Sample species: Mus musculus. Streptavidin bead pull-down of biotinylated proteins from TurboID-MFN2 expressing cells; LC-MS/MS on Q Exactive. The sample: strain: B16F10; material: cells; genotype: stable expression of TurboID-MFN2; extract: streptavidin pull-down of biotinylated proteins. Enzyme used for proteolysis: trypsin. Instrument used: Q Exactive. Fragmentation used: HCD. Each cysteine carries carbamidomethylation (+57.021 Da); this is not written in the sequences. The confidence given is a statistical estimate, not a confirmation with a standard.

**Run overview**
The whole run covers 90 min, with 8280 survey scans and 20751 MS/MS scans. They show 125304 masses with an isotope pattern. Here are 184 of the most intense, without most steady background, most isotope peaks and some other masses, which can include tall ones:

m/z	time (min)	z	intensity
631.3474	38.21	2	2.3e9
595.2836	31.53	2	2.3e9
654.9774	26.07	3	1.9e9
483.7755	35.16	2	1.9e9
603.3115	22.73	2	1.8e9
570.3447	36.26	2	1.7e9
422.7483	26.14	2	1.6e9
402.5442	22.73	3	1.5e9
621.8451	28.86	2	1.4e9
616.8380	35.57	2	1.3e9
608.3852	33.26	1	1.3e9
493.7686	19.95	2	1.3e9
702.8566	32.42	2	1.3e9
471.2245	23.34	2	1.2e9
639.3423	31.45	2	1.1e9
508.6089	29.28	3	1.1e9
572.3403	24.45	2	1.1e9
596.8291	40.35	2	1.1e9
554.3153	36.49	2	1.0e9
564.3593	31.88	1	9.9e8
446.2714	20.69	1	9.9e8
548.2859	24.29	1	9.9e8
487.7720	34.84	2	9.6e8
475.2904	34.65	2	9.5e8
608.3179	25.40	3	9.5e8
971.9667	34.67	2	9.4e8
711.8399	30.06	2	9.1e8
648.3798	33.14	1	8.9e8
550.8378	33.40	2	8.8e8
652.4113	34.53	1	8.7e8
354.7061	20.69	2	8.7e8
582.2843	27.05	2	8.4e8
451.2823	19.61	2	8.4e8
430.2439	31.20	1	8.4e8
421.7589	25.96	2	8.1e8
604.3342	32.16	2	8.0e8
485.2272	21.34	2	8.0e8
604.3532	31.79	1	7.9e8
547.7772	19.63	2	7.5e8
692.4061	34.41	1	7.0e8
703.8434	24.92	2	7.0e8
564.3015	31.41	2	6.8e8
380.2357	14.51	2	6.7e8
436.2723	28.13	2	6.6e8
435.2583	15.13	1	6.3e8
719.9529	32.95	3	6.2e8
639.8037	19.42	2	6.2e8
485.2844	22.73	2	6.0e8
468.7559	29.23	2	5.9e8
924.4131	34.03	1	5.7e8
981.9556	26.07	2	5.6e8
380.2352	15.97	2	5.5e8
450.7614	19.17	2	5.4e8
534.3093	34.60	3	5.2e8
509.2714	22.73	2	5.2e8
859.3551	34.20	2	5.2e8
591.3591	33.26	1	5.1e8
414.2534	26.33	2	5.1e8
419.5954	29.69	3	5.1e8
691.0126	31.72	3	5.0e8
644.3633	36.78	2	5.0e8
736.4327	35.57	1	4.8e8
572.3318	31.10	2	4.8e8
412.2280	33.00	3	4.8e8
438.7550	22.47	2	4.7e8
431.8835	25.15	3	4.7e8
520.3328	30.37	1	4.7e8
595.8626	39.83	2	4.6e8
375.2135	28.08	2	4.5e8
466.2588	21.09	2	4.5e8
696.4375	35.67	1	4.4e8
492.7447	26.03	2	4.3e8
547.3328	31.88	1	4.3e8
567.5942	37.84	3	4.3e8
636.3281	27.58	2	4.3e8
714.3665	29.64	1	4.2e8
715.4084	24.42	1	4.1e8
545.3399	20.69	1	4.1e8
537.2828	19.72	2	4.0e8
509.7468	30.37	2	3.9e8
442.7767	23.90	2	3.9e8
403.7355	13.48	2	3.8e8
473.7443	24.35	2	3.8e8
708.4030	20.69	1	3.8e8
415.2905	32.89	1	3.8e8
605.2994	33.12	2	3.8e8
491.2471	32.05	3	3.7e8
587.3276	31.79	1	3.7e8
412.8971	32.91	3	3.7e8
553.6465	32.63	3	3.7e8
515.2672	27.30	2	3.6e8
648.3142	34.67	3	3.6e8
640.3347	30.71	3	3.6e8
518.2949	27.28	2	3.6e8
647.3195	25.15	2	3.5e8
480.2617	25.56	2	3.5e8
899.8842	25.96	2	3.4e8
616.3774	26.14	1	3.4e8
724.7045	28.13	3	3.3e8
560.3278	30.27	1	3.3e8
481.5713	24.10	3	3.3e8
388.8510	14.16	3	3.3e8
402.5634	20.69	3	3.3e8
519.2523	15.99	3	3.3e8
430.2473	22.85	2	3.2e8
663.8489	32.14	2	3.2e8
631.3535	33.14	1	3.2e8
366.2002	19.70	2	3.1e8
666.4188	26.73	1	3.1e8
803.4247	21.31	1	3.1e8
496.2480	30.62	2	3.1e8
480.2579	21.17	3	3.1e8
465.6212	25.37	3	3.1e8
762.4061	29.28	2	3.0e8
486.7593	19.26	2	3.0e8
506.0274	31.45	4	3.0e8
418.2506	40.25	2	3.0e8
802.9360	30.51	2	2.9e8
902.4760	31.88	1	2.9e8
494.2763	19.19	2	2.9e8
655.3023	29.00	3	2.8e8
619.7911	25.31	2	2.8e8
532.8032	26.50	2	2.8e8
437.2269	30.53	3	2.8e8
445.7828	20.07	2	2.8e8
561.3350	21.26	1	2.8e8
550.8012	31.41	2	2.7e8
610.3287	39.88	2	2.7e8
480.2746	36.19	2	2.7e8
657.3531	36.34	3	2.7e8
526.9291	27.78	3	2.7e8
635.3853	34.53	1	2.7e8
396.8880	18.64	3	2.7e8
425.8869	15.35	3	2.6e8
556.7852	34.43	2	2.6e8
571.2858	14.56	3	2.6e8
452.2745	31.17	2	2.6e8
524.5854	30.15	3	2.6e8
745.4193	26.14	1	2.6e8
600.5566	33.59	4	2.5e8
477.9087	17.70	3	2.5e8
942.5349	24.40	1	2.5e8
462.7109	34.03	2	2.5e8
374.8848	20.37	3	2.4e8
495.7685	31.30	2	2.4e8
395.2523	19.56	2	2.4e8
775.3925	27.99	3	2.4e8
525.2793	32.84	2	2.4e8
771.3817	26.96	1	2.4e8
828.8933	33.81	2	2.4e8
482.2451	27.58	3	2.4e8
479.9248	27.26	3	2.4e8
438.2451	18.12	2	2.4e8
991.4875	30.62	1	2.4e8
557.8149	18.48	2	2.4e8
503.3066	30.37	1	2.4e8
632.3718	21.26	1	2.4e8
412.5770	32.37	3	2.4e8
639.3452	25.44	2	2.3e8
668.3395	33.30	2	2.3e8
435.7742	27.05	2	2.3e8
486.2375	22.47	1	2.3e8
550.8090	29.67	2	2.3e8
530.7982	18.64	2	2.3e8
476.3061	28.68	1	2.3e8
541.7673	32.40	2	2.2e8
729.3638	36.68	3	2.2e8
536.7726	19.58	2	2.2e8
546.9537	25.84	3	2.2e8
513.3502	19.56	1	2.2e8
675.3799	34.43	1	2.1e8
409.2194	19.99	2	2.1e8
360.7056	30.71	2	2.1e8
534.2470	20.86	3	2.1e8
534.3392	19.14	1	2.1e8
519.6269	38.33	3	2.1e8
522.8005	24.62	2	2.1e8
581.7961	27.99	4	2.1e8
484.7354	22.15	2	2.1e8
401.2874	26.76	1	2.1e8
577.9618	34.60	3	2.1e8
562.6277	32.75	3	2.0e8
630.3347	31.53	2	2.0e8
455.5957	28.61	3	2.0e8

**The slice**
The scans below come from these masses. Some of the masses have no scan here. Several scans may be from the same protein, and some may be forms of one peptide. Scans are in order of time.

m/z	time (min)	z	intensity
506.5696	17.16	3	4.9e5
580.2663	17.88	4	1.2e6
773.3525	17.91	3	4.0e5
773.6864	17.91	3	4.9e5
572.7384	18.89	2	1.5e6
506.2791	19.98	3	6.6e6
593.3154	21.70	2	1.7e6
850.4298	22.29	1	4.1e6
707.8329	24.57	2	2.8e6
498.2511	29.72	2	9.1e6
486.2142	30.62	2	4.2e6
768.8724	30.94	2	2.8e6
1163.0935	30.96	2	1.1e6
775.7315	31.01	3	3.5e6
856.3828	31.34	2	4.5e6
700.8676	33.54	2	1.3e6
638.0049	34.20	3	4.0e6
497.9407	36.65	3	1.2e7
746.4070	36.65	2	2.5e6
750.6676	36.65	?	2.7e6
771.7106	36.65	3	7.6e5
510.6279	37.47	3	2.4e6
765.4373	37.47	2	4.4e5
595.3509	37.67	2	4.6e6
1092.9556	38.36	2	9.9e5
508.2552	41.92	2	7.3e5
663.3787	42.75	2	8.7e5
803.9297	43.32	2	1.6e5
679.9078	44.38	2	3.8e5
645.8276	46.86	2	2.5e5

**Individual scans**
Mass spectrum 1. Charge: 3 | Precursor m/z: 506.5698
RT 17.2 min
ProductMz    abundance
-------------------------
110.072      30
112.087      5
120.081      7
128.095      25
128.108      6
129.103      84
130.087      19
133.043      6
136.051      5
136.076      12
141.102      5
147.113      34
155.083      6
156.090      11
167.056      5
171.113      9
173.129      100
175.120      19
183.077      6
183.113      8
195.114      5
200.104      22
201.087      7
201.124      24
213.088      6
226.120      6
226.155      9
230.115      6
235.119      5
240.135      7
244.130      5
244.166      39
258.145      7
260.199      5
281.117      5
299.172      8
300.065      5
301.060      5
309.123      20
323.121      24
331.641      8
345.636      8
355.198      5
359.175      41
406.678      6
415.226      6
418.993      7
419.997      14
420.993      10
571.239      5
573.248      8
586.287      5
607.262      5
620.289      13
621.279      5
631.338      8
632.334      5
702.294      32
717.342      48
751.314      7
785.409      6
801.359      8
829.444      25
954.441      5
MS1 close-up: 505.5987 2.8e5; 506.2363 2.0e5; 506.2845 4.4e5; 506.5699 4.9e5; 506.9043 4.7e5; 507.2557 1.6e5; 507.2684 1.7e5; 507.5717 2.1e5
Explained peaks:
mz,ion
147.113,y1
620.289,y5
717.342,y6
359.175,y6++
258.145,b2
573.248,b5
702.294,b6
801.359,b7
129.103,y1-H2O
130.087,y1-NH3
244.130,y4-H2O++
240.135,b2-H2O
571.239,int PDTQE
Sequence: KEGEEEVPDTQEK
Probability: 0.99
Source protein: Mitotic deacetylase associated SANT domain protein (Mideas, E9Q2I4)

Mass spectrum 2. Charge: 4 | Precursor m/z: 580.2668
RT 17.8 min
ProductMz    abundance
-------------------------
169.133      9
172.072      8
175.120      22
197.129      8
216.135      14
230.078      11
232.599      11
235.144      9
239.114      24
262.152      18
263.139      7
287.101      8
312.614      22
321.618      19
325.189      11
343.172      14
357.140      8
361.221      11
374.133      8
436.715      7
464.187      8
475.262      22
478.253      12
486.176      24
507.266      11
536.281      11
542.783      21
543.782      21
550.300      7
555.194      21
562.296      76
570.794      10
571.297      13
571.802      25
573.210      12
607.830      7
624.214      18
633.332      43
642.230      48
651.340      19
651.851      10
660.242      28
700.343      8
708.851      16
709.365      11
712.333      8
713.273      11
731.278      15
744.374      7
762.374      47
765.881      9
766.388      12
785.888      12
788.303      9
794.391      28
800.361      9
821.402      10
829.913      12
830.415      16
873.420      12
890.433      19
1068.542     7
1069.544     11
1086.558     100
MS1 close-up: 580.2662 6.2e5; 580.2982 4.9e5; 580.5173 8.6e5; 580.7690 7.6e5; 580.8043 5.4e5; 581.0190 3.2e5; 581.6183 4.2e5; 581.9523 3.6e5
Explained peaks:
mz,ion
175.120,y1
262.152,y2
361.221,y3
475.262,y4
562.296,y5
633.332,y6
762.374,y7
890.433,y8
1086.558,y10
543.782,y10++
607.830,y11++
651.340,y12++
708.851,y13++
765.881,y14++
794.391,y15++
829.913,y16++
873.420,y17++
239.114,b2
486.176,b4
573.210,b5
660.242,b6
731.278,b7
788.303,b8
744.374,y7-H2O
436.715,y8-H2O++
1068.542,y10-H2O
700.343,y13-NH3++
785.888,y15-NH3++
821.402,y16-NH3++
555.194,b5-H2O
642.230,b6-H2O
321.618,b6-H2O++
713.273,b7-H2O
357.140,b7-H2O++
169.133,int PV-CO
172.072,int GN
197.129,int PV
216.135,int SK
230.078,int ND
287.101,int GND
325.189,int PVQ
374.133,int GNDS
766.388,y14++ 13C
830.415,y16++ 13C
Sequence: HTSCSSAGNDSKPVQEASNVSR
Probability: 0.99
Source protein: Stromal interaction molecule 2 (Stim2, P83093)

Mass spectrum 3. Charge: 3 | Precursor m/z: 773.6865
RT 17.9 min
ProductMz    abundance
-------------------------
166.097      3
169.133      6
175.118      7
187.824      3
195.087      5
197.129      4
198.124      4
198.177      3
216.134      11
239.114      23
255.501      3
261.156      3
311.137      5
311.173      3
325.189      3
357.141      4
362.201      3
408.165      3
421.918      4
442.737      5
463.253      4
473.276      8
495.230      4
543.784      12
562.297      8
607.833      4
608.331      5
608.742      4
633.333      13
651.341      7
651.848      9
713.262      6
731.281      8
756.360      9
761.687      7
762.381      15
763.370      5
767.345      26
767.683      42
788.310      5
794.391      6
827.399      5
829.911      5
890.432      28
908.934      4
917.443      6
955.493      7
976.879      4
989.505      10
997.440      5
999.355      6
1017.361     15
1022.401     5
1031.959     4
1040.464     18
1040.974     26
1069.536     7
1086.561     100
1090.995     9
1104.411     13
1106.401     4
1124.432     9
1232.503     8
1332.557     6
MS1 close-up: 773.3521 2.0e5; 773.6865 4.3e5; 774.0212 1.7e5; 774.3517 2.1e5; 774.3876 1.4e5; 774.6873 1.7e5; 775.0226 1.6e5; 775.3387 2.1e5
Explained peaks:
mz,ion
175.118,y1
562.297,y5
633.333,y6
762.381,y7
890.432,y8
989.505,y9
1086.561,y10
543.784,y10++
607.833,y11++
651.341,y12++
794.391,y15++
829.911,y16++
1040.464,y20++
1090.995,y21++
239.114,b2
731.281,b7
788.310,b8
1017.361,b10
1104.411,b11
1232.503,b12
1069.536,y10-NH3
1031.959,y20-NH3++
713.262,b7-H2O
357.141,b7-H2O++
999.355,b10-H2O
767.345,precursor-H2O+++
767.683,precursor-NH3+++
169.133,int PV-CO
197.129,int PV
198.124,int SK-H2O
216.134,int SK
325.189,int PVQ
608.331,y11++ 13C
651.848,y12++ 13C
1040.974,y20++ 13C
Sequence: HTSCSSAGNDSKPVQEASNVSR via the M+1 peak
Probability: 0.99
Source protein: Stromal interaction molecule 2 (Stim2, P83093)

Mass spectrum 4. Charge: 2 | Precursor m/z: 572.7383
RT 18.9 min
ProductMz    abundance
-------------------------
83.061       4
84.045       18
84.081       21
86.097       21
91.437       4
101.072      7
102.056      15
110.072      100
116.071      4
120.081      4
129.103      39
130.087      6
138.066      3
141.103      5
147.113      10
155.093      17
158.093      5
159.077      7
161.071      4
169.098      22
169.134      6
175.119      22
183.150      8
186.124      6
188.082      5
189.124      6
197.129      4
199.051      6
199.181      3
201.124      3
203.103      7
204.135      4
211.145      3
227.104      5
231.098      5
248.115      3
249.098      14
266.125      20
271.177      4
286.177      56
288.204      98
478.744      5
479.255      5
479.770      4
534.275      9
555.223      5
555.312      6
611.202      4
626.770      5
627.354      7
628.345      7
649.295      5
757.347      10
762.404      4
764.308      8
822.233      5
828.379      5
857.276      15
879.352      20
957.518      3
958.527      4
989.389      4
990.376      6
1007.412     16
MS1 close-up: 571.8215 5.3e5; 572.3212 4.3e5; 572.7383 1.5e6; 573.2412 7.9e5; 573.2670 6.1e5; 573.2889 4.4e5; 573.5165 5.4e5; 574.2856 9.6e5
Explained peaks:
mz,ion
175.119,y1
288.204,y2
534.275,y4
649.295,y5
879.352,y7
1007.412,y8
266.125,b2
611.202,b5
857.276,b7
158.093,y1-NH3
271.177,y2-NH3
248.115,b2-H2O
249.098,b2-NH3
84.045,immonium Q-NH3
86.097,immonium L/I
101.072,immonium Q
110.072,immonium H
Sequence: HQDDDMDIR
Probability: 0.99
Source protein: 1-phosphatidylinositol 3-phosphate 5-kinase (Pikfyve, Q9Z1T6)

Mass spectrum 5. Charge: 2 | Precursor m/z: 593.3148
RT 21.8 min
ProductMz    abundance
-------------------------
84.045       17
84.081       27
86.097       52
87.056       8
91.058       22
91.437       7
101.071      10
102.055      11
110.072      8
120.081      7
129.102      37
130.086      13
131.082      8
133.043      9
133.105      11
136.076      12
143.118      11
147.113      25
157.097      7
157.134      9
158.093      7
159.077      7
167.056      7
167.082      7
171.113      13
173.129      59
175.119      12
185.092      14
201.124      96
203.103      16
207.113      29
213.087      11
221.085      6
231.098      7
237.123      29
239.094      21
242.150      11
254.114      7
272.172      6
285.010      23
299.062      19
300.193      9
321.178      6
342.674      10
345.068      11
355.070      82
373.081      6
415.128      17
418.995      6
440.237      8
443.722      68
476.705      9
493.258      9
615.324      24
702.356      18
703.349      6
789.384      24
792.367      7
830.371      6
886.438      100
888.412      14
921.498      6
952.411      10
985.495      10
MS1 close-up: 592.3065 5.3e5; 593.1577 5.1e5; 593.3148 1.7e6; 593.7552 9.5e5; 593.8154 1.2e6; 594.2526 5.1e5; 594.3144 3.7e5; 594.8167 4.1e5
Explained peaks:
mz,ion
175.119,y1
615.324,y5
702.356,y6
789.384,y7
886.438,y8
443.722,y8++
985.495,y9
493.258,y9++
201.124,b2
300.193,b3
158.093,y1-NH3
342.674,y6-H2O++
173.129,a2
157.097,int PS-CO
167.082,int PS-H2O
185.092,int PS
84.045,immonium Q-NH3
86.097,immonium L/I
101.071,immonium Q
Sequence: SIVPSSPQSQR
Probability: 0.99
Source protein: Stromal interaction molecule 2 (Stim2, P83093)

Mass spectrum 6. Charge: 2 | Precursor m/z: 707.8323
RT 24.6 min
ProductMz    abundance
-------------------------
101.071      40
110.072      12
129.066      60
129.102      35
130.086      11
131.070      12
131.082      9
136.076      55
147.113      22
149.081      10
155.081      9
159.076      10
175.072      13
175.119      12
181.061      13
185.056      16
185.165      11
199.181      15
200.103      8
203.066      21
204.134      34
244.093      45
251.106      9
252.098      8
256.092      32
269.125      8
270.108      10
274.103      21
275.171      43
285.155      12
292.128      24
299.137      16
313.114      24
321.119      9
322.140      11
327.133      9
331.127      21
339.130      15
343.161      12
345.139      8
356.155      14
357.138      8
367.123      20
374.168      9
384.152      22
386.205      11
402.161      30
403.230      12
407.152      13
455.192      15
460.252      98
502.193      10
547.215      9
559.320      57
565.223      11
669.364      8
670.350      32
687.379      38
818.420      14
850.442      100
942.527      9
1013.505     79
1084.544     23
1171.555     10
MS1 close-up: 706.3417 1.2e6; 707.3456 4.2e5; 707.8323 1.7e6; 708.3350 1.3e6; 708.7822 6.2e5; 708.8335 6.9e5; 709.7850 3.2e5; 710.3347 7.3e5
Explained peaks:
mz,ion
147.113,y1
204.134,y2
275.171,y3
403.230,y4
460.252,y5
559.320,y6
687.379,y7
850.442,y8
1013.505,y9
1084.544,y10
129.066,b2
244.093,b3
331.127,b4
402.161,b5
565.223,b6
129.102,y1-H2O
130.086,y1-NH3
386.205,y4-NH3
670.350,y7-NH3
313.114,b4-H2O
384.152,b5-H2O
547.215,b6-H2O
101.071,a2
374.168,a5
131.082,int SA-CO
159.076,int SA
175.072,int DS-CO
185.056,int DS-H2O
200.103,int QA
203.066,int DS
256.092,int ADS-H2O
274.103,int ADS
285.155,int QVG
292.128,int YQ
299.137,int YY-CO
322.140,int SAY
327.133,int YY
345.139,int ADSA
455.192,int YYQ
136.076,immonium Y
Sequence: GADSAYYQVGQAGK
Probability: 0.99
Source protein: 1-phosphatidylinositol 3-phosphate 5-kinase (Pikfyve, Q9Z1T6)

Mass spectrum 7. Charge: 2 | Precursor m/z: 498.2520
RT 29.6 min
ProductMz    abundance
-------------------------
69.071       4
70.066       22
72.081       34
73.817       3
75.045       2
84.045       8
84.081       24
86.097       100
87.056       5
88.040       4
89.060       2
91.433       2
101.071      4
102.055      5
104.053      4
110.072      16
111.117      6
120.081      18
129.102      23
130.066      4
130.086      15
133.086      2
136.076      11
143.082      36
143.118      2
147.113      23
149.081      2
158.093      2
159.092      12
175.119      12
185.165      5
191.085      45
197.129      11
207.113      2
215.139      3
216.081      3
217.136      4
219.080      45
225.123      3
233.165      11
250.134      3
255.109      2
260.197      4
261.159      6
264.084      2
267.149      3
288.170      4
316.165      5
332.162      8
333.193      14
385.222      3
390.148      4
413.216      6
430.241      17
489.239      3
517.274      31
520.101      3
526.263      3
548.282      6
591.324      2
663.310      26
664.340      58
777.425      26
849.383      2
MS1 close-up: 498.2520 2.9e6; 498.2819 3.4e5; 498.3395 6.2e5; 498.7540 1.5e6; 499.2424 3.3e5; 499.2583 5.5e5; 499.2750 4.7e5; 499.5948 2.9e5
Explained peaks:
mz,ion
175.119,y1
333.193,y3
430.241,y4
517.274,y5
664.340,y6
777.425,y7
219.080,b2
332.162,b3
663.310,b6
158.093,y1-NH3
316.165,y3-NH3
413.216,y4-NH3
207.113,y4-NH3++
250.134,y5-H2O++
191.085,a2
233.165,int IF-CO
261.159,int IF
70.066,immonium P
86.097,immonium L/I
104.053,immonium M
120.081,immonium F
Sequence: SMIFSPASR
Probability: 0.99
Source protein: Stromal interaction molecule 2 (Stim2, P83093)

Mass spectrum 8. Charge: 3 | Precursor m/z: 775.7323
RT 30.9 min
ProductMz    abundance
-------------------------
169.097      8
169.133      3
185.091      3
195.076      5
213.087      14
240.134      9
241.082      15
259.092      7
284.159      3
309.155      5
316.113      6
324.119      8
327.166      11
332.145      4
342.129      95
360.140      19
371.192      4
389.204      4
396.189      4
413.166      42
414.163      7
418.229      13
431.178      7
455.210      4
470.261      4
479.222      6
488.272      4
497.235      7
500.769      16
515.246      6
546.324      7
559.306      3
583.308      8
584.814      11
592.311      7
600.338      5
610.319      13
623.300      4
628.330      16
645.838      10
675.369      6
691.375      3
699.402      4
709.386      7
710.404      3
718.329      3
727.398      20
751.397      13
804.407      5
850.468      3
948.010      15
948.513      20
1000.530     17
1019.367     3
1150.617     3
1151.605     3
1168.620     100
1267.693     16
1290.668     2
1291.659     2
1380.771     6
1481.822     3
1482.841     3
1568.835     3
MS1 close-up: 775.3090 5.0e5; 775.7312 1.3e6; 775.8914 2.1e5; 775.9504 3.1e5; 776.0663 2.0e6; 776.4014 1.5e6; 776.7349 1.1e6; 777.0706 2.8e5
Explained peaks:
mz,ion
418.229,y4
546.324,y5
675.369,y6
804.407,y7
1000.530,y9
500.769,y9++
1168.620,y11
584.814,y11++
1267.693,y12
1380.771,y13
1481.822,y14
948.010,y19++
259.092,b2
360.140,b3
431.178,b4
1150.617,y11-H2O
241.082,b2-H2O
342.129,b3-H2O
413.166,b4-H2O
332.145,a3
169.097,int AP
185.091,int PS
240.134,int APA
327.166,int PAAS
389.204,int SSTL
455.210,int PVEE
515.246,int PAASST
583.308,int PVEEK
623.300,int PAPVEE
948.513,y19++ 13C
Sequence: [+42.0106]-SETAPAASSTLVPAPVEEKPSSK
Probability: 0.99
Source protein: H1.6 linker histone, cluster member (H1f6, I7HFT9)

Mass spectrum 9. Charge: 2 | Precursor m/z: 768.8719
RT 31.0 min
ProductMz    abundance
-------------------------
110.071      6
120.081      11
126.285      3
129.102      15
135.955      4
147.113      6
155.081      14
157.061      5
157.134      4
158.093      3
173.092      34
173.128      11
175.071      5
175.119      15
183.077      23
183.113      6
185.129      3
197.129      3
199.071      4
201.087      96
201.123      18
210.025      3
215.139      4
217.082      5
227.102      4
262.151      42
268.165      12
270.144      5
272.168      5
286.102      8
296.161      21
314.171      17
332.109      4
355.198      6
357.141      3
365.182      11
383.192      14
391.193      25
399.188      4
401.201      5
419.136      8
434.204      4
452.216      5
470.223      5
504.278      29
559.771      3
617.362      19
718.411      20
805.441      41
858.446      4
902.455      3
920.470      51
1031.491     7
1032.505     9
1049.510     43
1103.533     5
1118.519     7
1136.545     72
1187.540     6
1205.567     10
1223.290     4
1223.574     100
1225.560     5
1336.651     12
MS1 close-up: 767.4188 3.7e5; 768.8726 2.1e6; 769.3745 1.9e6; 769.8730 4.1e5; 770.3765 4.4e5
Explained peaks:
mz,ion
175.119,y1
262.151,y2
391.193,y3
504.278,y4
617.362,y5
718.411,y6
805.441,y7
920.470,y8
1049.510,y9
1136.545,y10
1223.574,y11
1336.651,y12
201.087,b2
314.171,b3
401.201,b4
158.093,y1-NH3
902.455,y8-H2O
1031.491,y9-H2O
559.771,y10-H2O++
1205.567,y11-H2O
183.077,b2-H2O
296.161,b3-H2O
383.192,b4-H2O
470.223,b5-H2O
173.092,a2
157.061,int SS-H2O
157.134,int AL-CO
173.128,int LS-CO
175.071,int SS
183.113,int LS-H2O
185.129,int AL
197.129,int TL-H2O
199.071,int SE-H2O
201.123,int LS
215.139,int TL
217.082,int SE
332.109,int SED
Sequence: EALSSEDSTLLESR
Probability: 0.99
Source protein: 1-phosphatidylinositol 3-phosphate 5-kinase (Pikfyve, Q9Z1T6)

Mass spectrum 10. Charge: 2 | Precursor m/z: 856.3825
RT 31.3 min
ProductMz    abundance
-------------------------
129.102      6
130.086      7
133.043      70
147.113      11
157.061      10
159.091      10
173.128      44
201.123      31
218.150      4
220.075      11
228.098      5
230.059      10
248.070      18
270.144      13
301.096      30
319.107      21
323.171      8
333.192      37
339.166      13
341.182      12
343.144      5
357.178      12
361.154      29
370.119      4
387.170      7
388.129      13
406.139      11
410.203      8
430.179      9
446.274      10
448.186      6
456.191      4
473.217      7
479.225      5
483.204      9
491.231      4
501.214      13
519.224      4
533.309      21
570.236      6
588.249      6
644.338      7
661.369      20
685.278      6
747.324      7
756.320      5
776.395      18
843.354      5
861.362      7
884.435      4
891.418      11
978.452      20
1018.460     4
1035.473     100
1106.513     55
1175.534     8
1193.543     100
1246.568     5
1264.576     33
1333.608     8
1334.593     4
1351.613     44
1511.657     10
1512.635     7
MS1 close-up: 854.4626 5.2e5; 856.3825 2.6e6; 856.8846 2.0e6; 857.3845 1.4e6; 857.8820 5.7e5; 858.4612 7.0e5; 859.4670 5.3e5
Explained peaks:
mz,ion
147.113,y1
333.192,y2
446.274,y3
533.309,y4
661.369,y5
776.395,y6
891.418,y7
978.452,y8
1035.473,y9
1106.513,y10
1193.543,y11
1264.576,y12
1351.613,y13
1511.657,y14
756.320,y14++
201.123,b2
361.154,b3
448.186,b4
519.224,b5
129.102,y1-H2O
130.086,y1-NH3
644.338,y5-NH3
1175.534,y11-H2O
1246.568,y12-H2O
1333.608,y13-H2O
1334.593,y13-NH3
747.324,y14-H2O++
343.144,b3-H2O
430.179,b4-H2O
501.214,b5-H2O
588.249,b6-H2O
173.128,a2
491.231,a5
220.075,int CS-CO
230.059,int CS-H2O
248.070,int CS
301.096,int CSA-H2O
319.107,int CSA
406.139,int CSAS
133.043,immonium C(cam)
159.091,immonium W
Sequence: SLCSASAGSDDQSLWK
Probability: 0.99
Source protein: Stromal interaction molecule 1 (Stim1, A0A1B0GQZ3)

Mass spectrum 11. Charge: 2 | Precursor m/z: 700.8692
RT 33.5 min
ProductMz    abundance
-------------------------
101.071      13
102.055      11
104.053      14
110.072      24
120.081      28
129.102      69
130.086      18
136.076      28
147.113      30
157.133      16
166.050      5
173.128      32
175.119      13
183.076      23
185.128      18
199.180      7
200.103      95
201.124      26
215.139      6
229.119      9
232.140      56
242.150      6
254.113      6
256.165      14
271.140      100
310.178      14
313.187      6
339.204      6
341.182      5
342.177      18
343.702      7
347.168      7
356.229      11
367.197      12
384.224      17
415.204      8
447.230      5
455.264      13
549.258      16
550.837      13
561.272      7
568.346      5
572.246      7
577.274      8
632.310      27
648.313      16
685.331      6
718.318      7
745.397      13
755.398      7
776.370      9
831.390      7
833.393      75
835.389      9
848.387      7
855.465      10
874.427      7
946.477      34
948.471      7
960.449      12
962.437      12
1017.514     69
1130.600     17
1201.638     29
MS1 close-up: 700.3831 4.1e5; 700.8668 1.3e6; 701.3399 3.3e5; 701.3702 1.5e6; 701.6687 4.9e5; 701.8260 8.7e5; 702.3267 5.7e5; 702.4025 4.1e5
Explained peaks:
mz,ion
175.119,y1
232.140,y2
347.168,y3
577.274,y5
648.313,y6
776.370,y7
833.393,y8
946.477,y9
1017.514,y10
1130.600,y11
1201.638,y12
200.103,b2
271.140,b3
384.224,b4
455.264,b5
568.346,b6
183.076,b2-NH3
254.113,b3-NH3
367.197,b4-NH3
356.229,a4
157.133,int AI-CO
185.128,int AI
242.150,int AIG
256.165,int AIA
313.187,int QAI
101.071,immonium Q
104.053,immonium M
Sequence: AQAIAIGQAMVDGR
Probability: 0.99
Source protein: 1-phosphatidylinositol 3-phosphate 5-kinase (Pikfyve, Q9Z1T6)

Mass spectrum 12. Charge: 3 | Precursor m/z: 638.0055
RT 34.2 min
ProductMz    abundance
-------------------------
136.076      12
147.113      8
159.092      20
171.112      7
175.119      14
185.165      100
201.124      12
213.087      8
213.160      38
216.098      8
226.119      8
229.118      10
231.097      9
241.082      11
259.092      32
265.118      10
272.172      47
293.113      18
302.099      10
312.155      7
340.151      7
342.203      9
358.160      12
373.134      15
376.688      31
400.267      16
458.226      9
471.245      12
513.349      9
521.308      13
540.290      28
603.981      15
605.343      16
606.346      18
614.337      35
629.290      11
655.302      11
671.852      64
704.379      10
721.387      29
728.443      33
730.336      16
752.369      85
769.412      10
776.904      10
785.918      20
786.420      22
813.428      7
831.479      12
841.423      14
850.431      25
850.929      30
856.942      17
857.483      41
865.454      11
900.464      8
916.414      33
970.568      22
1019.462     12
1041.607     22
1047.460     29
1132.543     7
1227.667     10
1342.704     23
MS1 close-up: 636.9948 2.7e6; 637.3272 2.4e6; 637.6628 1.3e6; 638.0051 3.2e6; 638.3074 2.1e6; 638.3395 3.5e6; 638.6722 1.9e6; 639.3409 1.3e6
Explained peaks:
mz,ion
175.119,y1
272.172,y2
400.267,y3
513.349,y4
728.443,y6
857.483,y7
970.568,y8
1041.607,y9
521.308,y9++
1227.667,y11
614.337,y11++
1342.704,y12
671.852,y12++
721.387,y13++
850.431,y15++
213.160,b2
342.203,b3
471.245,b4
776.904,y14-H2O++
841.423,y15-H2O++
185.165,a2
201.124,int VE-CO
216.098,int SQ
229.118,int VE
231.097,int EE-CO
241.082,int EE-H2O
259.092,int EE
302.099,int N[+0.9840]GE
340.151,int VEE-H2O
358.160,int VEE
373.134,int N[+0.9840]GEA
458.226,int LESQ
850.929,y15++ 13C
Sequence: LVEEVN[+0.9840]GEALESQLKPR
Probability: 0.99
Source protein: Exonuclease 3'-5' domain-containing protein 2 (Exd2, Q8VEG4)

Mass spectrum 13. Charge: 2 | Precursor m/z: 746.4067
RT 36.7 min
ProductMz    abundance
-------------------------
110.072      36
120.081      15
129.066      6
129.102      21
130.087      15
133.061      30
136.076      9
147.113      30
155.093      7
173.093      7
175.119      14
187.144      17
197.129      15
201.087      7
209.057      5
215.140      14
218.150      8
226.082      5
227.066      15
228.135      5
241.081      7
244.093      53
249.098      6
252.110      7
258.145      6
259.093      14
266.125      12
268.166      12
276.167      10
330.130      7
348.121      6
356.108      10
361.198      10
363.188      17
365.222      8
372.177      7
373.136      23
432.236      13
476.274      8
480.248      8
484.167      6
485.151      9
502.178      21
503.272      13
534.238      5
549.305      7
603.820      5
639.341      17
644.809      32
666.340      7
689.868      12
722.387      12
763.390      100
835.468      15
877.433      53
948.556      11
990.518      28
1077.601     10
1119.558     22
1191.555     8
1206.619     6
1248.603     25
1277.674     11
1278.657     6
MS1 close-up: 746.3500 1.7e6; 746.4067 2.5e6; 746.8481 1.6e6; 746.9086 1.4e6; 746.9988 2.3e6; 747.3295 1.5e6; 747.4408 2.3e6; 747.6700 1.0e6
Explained peaks:
mz,ion
147.113,y1
218.150,y2
365.222,y3
480.248,y4
722.387,y6
835.468,y7
948.556,y8
1077.601,y9
1206.619,y10
603.820,y10++
1277.674,y11
639.341,y11++
689.868,y12++
215.140,b2
129.102,y1-H2O
130.087,y1-NH3
197.129,b2-H2O
268.166,b3-H2O
187.144,a2
330.130,int AEE
372.177,int EEL
120.081,immonium F
Sequence: LTAEELLNKDFAK
Probability: 0.99
Source protein: AP2-associated protein kinase 1 (Aak1, Q3UHJ0)

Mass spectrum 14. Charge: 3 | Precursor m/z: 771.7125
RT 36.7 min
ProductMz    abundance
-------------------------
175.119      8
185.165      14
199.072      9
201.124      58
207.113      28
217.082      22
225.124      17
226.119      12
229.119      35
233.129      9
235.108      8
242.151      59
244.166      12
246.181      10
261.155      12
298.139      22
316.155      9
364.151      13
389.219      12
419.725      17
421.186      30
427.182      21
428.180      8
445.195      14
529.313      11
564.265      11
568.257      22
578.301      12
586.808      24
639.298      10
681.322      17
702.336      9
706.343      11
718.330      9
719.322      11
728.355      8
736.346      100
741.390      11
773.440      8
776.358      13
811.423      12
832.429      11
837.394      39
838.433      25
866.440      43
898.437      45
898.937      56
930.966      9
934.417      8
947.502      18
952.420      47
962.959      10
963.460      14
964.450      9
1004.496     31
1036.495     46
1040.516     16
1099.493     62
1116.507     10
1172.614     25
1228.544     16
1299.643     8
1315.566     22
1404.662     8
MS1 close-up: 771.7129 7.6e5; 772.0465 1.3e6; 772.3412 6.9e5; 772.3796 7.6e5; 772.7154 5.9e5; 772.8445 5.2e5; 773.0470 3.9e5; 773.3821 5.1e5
Explained peaks:
mz,ion
246.181,y2
832.429,y6
898.437,y16++
962.959,y17++
1036.495,y18++
242.151,b2
389.219,b3
866.440,y16-CH4SO++
930.966,y17-CH4SO++
1004.496,y18-CH4SO++
225.124,b2-NH3
898.937,y16++ 13C
963.460,y17++ 13C
Sequence: LQFEPAGRPESPGDYYLM[+15.9949]VK
Probability: 0.90
Source protein: Exonuclease 3'-5' domain-containing protein 2 (Exd2, Q8VEG4)

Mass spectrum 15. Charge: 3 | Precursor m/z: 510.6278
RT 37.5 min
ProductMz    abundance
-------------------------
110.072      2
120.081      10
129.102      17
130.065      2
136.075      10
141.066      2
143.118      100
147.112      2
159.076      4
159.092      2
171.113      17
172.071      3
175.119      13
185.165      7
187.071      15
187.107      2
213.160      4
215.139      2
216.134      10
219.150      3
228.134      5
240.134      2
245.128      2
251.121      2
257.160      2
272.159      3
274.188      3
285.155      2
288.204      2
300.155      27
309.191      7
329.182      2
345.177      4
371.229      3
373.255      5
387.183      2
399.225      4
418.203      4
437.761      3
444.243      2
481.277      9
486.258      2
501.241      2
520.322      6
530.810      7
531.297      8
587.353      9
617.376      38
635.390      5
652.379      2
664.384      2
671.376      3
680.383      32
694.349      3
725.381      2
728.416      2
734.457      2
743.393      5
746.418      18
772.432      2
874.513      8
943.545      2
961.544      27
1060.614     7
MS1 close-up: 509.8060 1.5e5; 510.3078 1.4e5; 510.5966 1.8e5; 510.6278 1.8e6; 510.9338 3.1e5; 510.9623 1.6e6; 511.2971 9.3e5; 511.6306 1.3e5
Explained peaks:
mz,ion
175.119,y1
274.188,y2
373.255,y3
520.322,y4
617.376,y5
309.191,y5++
746.418,y6
874.513,y7
437.761,y7++
961.544,y8
481.277,y8++
1060.614,y9
530.810,y9++
587.353,y10++
680.383,y12++
171.113,b2
228.134,b3
257.160,y2-NH3
671.376,y12-H2O++
143.118,a2
159.076,int GE-CO
185.165,int LV-CO
187.071,int GE
187.107,int VS
213.160,int LV
216.134,int SK
245.128,int PF
300.155,int IGE
345.177,int SKE
399.225,int GELV
444.243,int VSKE
120.081,immonium F
Sequence: GIGELVSKEPFVVR
Probability: 0.99
Source protein: Exonuclease 3'-5' domain-containing protein 2 (Exd2, Q8VEG4)

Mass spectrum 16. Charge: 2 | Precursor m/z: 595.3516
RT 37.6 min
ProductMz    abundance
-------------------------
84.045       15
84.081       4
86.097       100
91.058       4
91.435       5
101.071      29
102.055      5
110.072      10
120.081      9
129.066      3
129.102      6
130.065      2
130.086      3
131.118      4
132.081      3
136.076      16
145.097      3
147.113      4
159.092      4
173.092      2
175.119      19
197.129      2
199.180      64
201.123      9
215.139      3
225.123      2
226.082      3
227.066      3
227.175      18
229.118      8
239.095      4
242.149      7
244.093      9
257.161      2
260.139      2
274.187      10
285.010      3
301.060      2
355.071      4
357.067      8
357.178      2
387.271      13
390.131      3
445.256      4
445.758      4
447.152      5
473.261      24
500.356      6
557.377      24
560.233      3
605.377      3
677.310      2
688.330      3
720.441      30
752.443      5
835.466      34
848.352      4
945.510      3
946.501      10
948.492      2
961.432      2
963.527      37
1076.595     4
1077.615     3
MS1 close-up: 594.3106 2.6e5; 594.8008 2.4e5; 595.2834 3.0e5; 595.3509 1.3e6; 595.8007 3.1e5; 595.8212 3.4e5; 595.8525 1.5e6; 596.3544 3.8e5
Explained peaks:
mz,ion
175.119,y1
274.187,y2
387.271,y3
500.356,y4
557.377,y5
720.441,y6
835.466,y7
963.527,y8
227.175,b2
257.161,y2-NH3
945.510,y8-H2O
946.501,y8-NH3
473.261,y8-H2O++
199.180,a2
242.149,int LQ
244.093,int QD
357.178,int LQD
84.045,immonium Q-NH3
86.097,immonium L/I
101.071,immonium Q
136.076,immonium Y
Sequence: LLQDYGLIVR
Probability: 0.99
Source protein: Exonuclease 3'-5' domain-containing protein 2 (Exd2, Q8VEG4)

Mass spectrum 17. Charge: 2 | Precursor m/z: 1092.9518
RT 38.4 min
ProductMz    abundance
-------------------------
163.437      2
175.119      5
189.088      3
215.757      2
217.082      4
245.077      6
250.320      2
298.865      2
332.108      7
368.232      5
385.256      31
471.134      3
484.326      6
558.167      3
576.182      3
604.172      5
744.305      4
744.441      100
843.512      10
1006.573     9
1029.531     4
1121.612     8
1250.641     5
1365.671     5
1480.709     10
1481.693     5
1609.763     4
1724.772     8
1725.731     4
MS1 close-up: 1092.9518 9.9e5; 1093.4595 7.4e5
Explained peaks:
mz,ion
175.119,y1
385.256,y3
484.326,y4
744.441,y6
843.512,y7
1006.573,y8
1121.612,y9
1250.641,y10
1365.671,y11
1480.709,y12
1724.772,y14
217.082,b2
332.108,b3
576.182,b5
368.232,y3-NH3
558.167,b5-H2O
189.088,a2
245.077,int ED
Sequence: SEDEDEDDEDYVPYVPLR
Probability: 0.90
Source protein: Probable ATP-dependent RNA helicase DDX41 (Ddx41, Q91VN6)

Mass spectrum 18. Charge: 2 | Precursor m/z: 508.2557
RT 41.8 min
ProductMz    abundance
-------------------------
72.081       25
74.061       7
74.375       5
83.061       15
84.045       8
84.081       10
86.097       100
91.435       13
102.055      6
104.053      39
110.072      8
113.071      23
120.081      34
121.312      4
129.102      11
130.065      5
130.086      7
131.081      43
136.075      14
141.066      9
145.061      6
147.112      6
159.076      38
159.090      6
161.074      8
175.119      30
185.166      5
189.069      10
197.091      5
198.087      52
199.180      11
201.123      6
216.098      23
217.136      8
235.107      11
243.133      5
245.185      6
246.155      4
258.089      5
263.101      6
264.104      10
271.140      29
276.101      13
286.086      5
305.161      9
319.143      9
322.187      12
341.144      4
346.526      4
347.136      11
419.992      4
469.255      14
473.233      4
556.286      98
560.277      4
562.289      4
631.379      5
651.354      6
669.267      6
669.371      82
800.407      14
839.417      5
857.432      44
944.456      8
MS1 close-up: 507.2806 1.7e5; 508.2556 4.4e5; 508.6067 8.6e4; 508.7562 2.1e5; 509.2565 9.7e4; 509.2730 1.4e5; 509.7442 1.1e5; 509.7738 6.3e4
Explained peaks:
mz,ion
175.119,y1
322.187,y2
469.255,y3
556.286,y4
669.371,y5
800.407,y6
857.432,y7
944.456,y8
159.076,b2
216.098,b3
347.136,b4
305.161,y2-NH3
651.354,y5-H2O
839.417,y7-H2O
141.066,b2-H2O
198.087,b3-H2O
131.081,a2
319.143,a4
145.061,int SG
161.074,int GM-CO
189.069,int GM
201.123,int LS
235.107,int SF
258.089,int SGM-H2O
276.101,int SGM
86.097,immonium L/I
104.053,immonium M
120.081,immonium F
Sequence: ASGMLSFFR
Probability: 0.99
Source protein: 1-phosphatidylinositol 3-phosphate 5-kinase (Pikfyve, Q9Z1T6)

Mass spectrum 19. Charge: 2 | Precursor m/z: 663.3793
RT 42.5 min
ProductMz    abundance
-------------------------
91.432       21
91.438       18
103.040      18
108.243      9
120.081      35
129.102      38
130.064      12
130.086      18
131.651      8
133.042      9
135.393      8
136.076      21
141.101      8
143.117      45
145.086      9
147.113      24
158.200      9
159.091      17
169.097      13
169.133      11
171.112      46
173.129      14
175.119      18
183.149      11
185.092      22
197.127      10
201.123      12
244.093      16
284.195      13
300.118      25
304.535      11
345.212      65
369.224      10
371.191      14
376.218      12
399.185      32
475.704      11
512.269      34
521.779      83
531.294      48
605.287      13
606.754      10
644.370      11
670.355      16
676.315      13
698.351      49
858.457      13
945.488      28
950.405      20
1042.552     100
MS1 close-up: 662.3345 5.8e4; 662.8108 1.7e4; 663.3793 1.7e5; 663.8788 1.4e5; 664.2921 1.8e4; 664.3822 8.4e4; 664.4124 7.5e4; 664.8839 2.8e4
Explained peaks:
mz,ion
147.113,y1
345.212,y3
531.294,y4
644.370,y5
858.457,y7
945.488,y8
1042.552,y9
521.779,y9++
171.112,b2
284.195,b3
129.102,y1-H2O
130.086,y1-NH3
143.117,a2
185.092,int PS
300.118,int PSD
399.185,int PSDV
512.269,int PSDVI
698.351,int PSDVIW
159.091,immonium W
Sequence: GLIPSDVIWPTK
Probability: 0.99
Source protein: 1-phosphatidylinositol 3-phosphate 5-kinase (Pikfyve, Q9Z1T6)

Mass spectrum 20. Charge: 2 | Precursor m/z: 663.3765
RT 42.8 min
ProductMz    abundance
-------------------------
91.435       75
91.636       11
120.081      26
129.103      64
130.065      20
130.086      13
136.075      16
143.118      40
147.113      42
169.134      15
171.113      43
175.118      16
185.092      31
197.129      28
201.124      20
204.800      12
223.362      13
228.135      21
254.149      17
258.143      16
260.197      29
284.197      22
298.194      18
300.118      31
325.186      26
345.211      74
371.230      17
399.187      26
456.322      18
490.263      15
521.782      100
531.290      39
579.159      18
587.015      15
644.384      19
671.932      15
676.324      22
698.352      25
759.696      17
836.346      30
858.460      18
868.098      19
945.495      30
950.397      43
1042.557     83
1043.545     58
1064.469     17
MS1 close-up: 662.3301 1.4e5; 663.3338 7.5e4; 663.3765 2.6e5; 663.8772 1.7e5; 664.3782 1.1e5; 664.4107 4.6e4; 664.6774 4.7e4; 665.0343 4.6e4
Same precursor as scan 19 and at about the same time. The peaks in common include that scan's y1, y3, y4, y5, y7, y8, y9 and y9++.
Explained peaks:
mz,ion
147.113,y1
345.211,y3
531.290,y4
644.384,y5
858.460,y7
945.495,y8
1042.557,y9
521.782,y9++
171.113,b2
284.197,b3
129.103,y1-H2O
130.086,y1-NH3
143.118,a2
300.118,int PSD
399.187,int PSDV
698.352,int PSDVIW
Sequence: GLIPSDVIWPTK
Probability: 0.99
Source protein: 1-phosphatidylinositol 3-phosphate 5-kinase (Pikfyve, Q9Z1T6)

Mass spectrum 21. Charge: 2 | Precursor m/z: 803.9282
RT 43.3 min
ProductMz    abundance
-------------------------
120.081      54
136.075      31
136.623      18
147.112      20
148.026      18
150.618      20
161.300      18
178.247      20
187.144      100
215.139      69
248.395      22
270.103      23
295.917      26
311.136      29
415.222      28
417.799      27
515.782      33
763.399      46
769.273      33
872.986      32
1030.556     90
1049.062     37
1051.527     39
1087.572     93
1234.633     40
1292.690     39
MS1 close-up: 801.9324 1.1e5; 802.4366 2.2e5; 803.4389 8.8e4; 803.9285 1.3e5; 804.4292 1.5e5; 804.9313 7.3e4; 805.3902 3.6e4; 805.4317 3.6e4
Explained peaks:
mz,ion
147.112,y1
763.399,y7
1030.556,y10
515.782,y10++
1087.572,y11
1234.633,y12
215.139,b2
187.144,a2
120.081,immonium F
Sequence: TLTGFGPGLAMETALK
Probability: 0.90
Source protein: Mediator of RNA polymerase II transcription subunit 13 (Med13, Q5SWW4)

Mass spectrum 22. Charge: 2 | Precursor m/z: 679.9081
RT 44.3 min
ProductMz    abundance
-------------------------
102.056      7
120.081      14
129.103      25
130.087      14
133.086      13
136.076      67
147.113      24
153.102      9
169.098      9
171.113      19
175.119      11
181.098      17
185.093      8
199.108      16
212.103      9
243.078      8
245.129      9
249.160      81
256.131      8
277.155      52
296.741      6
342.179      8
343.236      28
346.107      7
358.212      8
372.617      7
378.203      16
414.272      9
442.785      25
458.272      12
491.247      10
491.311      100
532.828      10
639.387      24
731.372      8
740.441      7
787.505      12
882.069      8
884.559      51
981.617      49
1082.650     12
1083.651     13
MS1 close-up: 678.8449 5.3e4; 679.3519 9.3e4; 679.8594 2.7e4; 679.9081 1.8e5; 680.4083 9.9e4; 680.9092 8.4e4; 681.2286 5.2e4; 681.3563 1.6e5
Explained peaks:
mz,ion
147.113,y1
343.236,y3
414.272,y4
787.505,y7
884.559,y8
442.785,y8++
981.617,y9
491.311,y9++
277.155,b2
378.203,b3
129.103,y1-H2O
130.087,y1-NH3
532.828,y10-H2O++
249.160,a2
169.098,int AP
171.113,int TP-CO
181.098,int TP-H2O
199.108,int TP
245.129,int PF
358.212,int PFI
639.387,int PPFILA
120.081,immonium F
136.076,immonium Y
Sequence: LYTPPFILAPVK
Probability: 0.99
Source protein: Mediator of RNA polymerase II transcription subunit 13 (Med13, Q5SWW4)

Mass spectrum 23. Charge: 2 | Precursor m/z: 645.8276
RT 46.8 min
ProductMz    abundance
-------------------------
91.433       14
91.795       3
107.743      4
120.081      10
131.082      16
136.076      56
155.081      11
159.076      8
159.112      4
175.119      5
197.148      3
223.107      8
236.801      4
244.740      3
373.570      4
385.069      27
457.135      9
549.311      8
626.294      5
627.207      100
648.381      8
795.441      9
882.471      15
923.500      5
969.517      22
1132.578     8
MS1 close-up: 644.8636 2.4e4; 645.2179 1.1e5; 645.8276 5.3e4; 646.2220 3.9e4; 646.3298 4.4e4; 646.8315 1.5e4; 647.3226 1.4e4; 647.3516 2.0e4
Explained peaks:
mz,ion
175.119,y1
549.311,y4
648.381,y5
795.441,y6
882.471,y7
969.517,y8
1132.578,y9
159.076,b2
131.082,a2
120.081,immonium F
136.076,immonium Y
Sequence: SAYSSFVNLFR
Probability: 0.99
Source protein: 1-phosphatidylinositol 3-phosphate 5-kinase (Pikfyve, Q9Z1T6)

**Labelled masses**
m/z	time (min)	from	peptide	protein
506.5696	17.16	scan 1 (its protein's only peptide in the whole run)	KEGEEEVPDTQEK	Mideas (rests on one peptide)
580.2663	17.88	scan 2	HTSCSSAGNDSKPVQEASNVSR	Stim2
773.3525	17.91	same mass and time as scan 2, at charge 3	HTSCSSAGNDSKPVQEASNVSR	Stim2
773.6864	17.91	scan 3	HTSCSSAGNDSKPVQEASNVSR via the M+1 peak	Stim2
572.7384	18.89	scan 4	HQDDDMDIR	Pikfyve
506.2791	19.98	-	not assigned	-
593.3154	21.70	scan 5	SIVPSSPQSQR	Stim2
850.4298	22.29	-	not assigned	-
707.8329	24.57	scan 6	GADSAYYQVGQAGK	Pikfyve
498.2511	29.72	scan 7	SMIFSPASR	Stim2
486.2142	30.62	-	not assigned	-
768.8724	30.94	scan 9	EALSSEDSTLLESR	Pikfyve
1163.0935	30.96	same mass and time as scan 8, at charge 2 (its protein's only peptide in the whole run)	[+42.0106]-SETAPAASSTLVPAPVEEKPSSK	H1f6 (rests on one peptide)
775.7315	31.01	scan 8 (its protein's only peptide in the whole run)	[+42.0106]-SETAPAASSTLVPAPVEEKPSSK	H1f6 (rests on one peptide)
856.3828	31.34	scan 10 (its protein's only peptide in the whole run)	SLCSASAGSDDQSLWK	Stim1 (rests on one peptide)
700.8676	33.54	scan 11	AQAIAIGQAMVDGR	Pikfyve
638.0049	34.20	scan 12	LVEEVN[+0.9840]GEALESQLKPR	Exd2
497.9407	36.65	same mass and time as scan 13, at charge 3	LTAEELLNKDFAK	Aak1
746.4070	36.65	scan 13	LTAEELLNKDFAK	Aak1
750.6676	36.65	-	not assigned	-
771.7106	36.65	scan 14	LQFEPAGRPESPGDYYLM[+15.9949]VK	Exd2
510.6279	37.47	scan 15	GIGELVSKEPFVVR	Exd2
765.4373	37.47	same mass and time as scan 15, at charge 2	GIGELVSKEPFVVR	Exd2
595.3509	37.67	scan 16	LLQDYGLIVR	Exd2
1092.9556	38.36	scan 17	SEDEDEDDEDYVPYVPLR	Ddx41
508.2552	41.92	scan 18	ASGMLSFFR	Pikfyve
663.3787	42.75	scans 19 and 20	GLIPSDVIWPTK	Pikfyve
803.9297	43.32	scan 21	TLTGFGPGLAMETALK	Med13
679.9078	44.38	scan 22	LYTPPFILAPVK	Med13
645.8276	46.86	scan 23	SAYSSFVNLFR	Pikfyve

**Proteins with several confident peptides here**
- Scans 2, 3, 5 and 7: 3 peptides of Stromal interaction molecule 2 (Stim2, P83093). These scans cover residues 518-528, 661-669 and 695-716 of its 746 residues.
- Scans 4, 6, 9, 11, 18, 19, 20 and 23: 7 peptides of 1-phosphatidylinositol 3-phosphate 5-kinase (Pikfyve, Q9Z1T6). These scans cover residues 44-54, 404-417, 654-662, 920-933, 1194-1205, 1739-1747 and 1766-1779 of its 2097 residues.
- Scans 12, 14, 15 and 16: 4 peptides of Exonuclease 3'-5' domain-containing protein 2 (Exd2, Q8VEG4). These scans cover residues 204-213, 329-345 and 412-445 of its 650 residues.
- Scans 21 and 22: 2 peptides of Mediator of RNA polymerase II transcription subunit 13 (Med13, Q5SWW4). These scans cover residues 1731-1746 and 1756-1767 of its 2171 residues.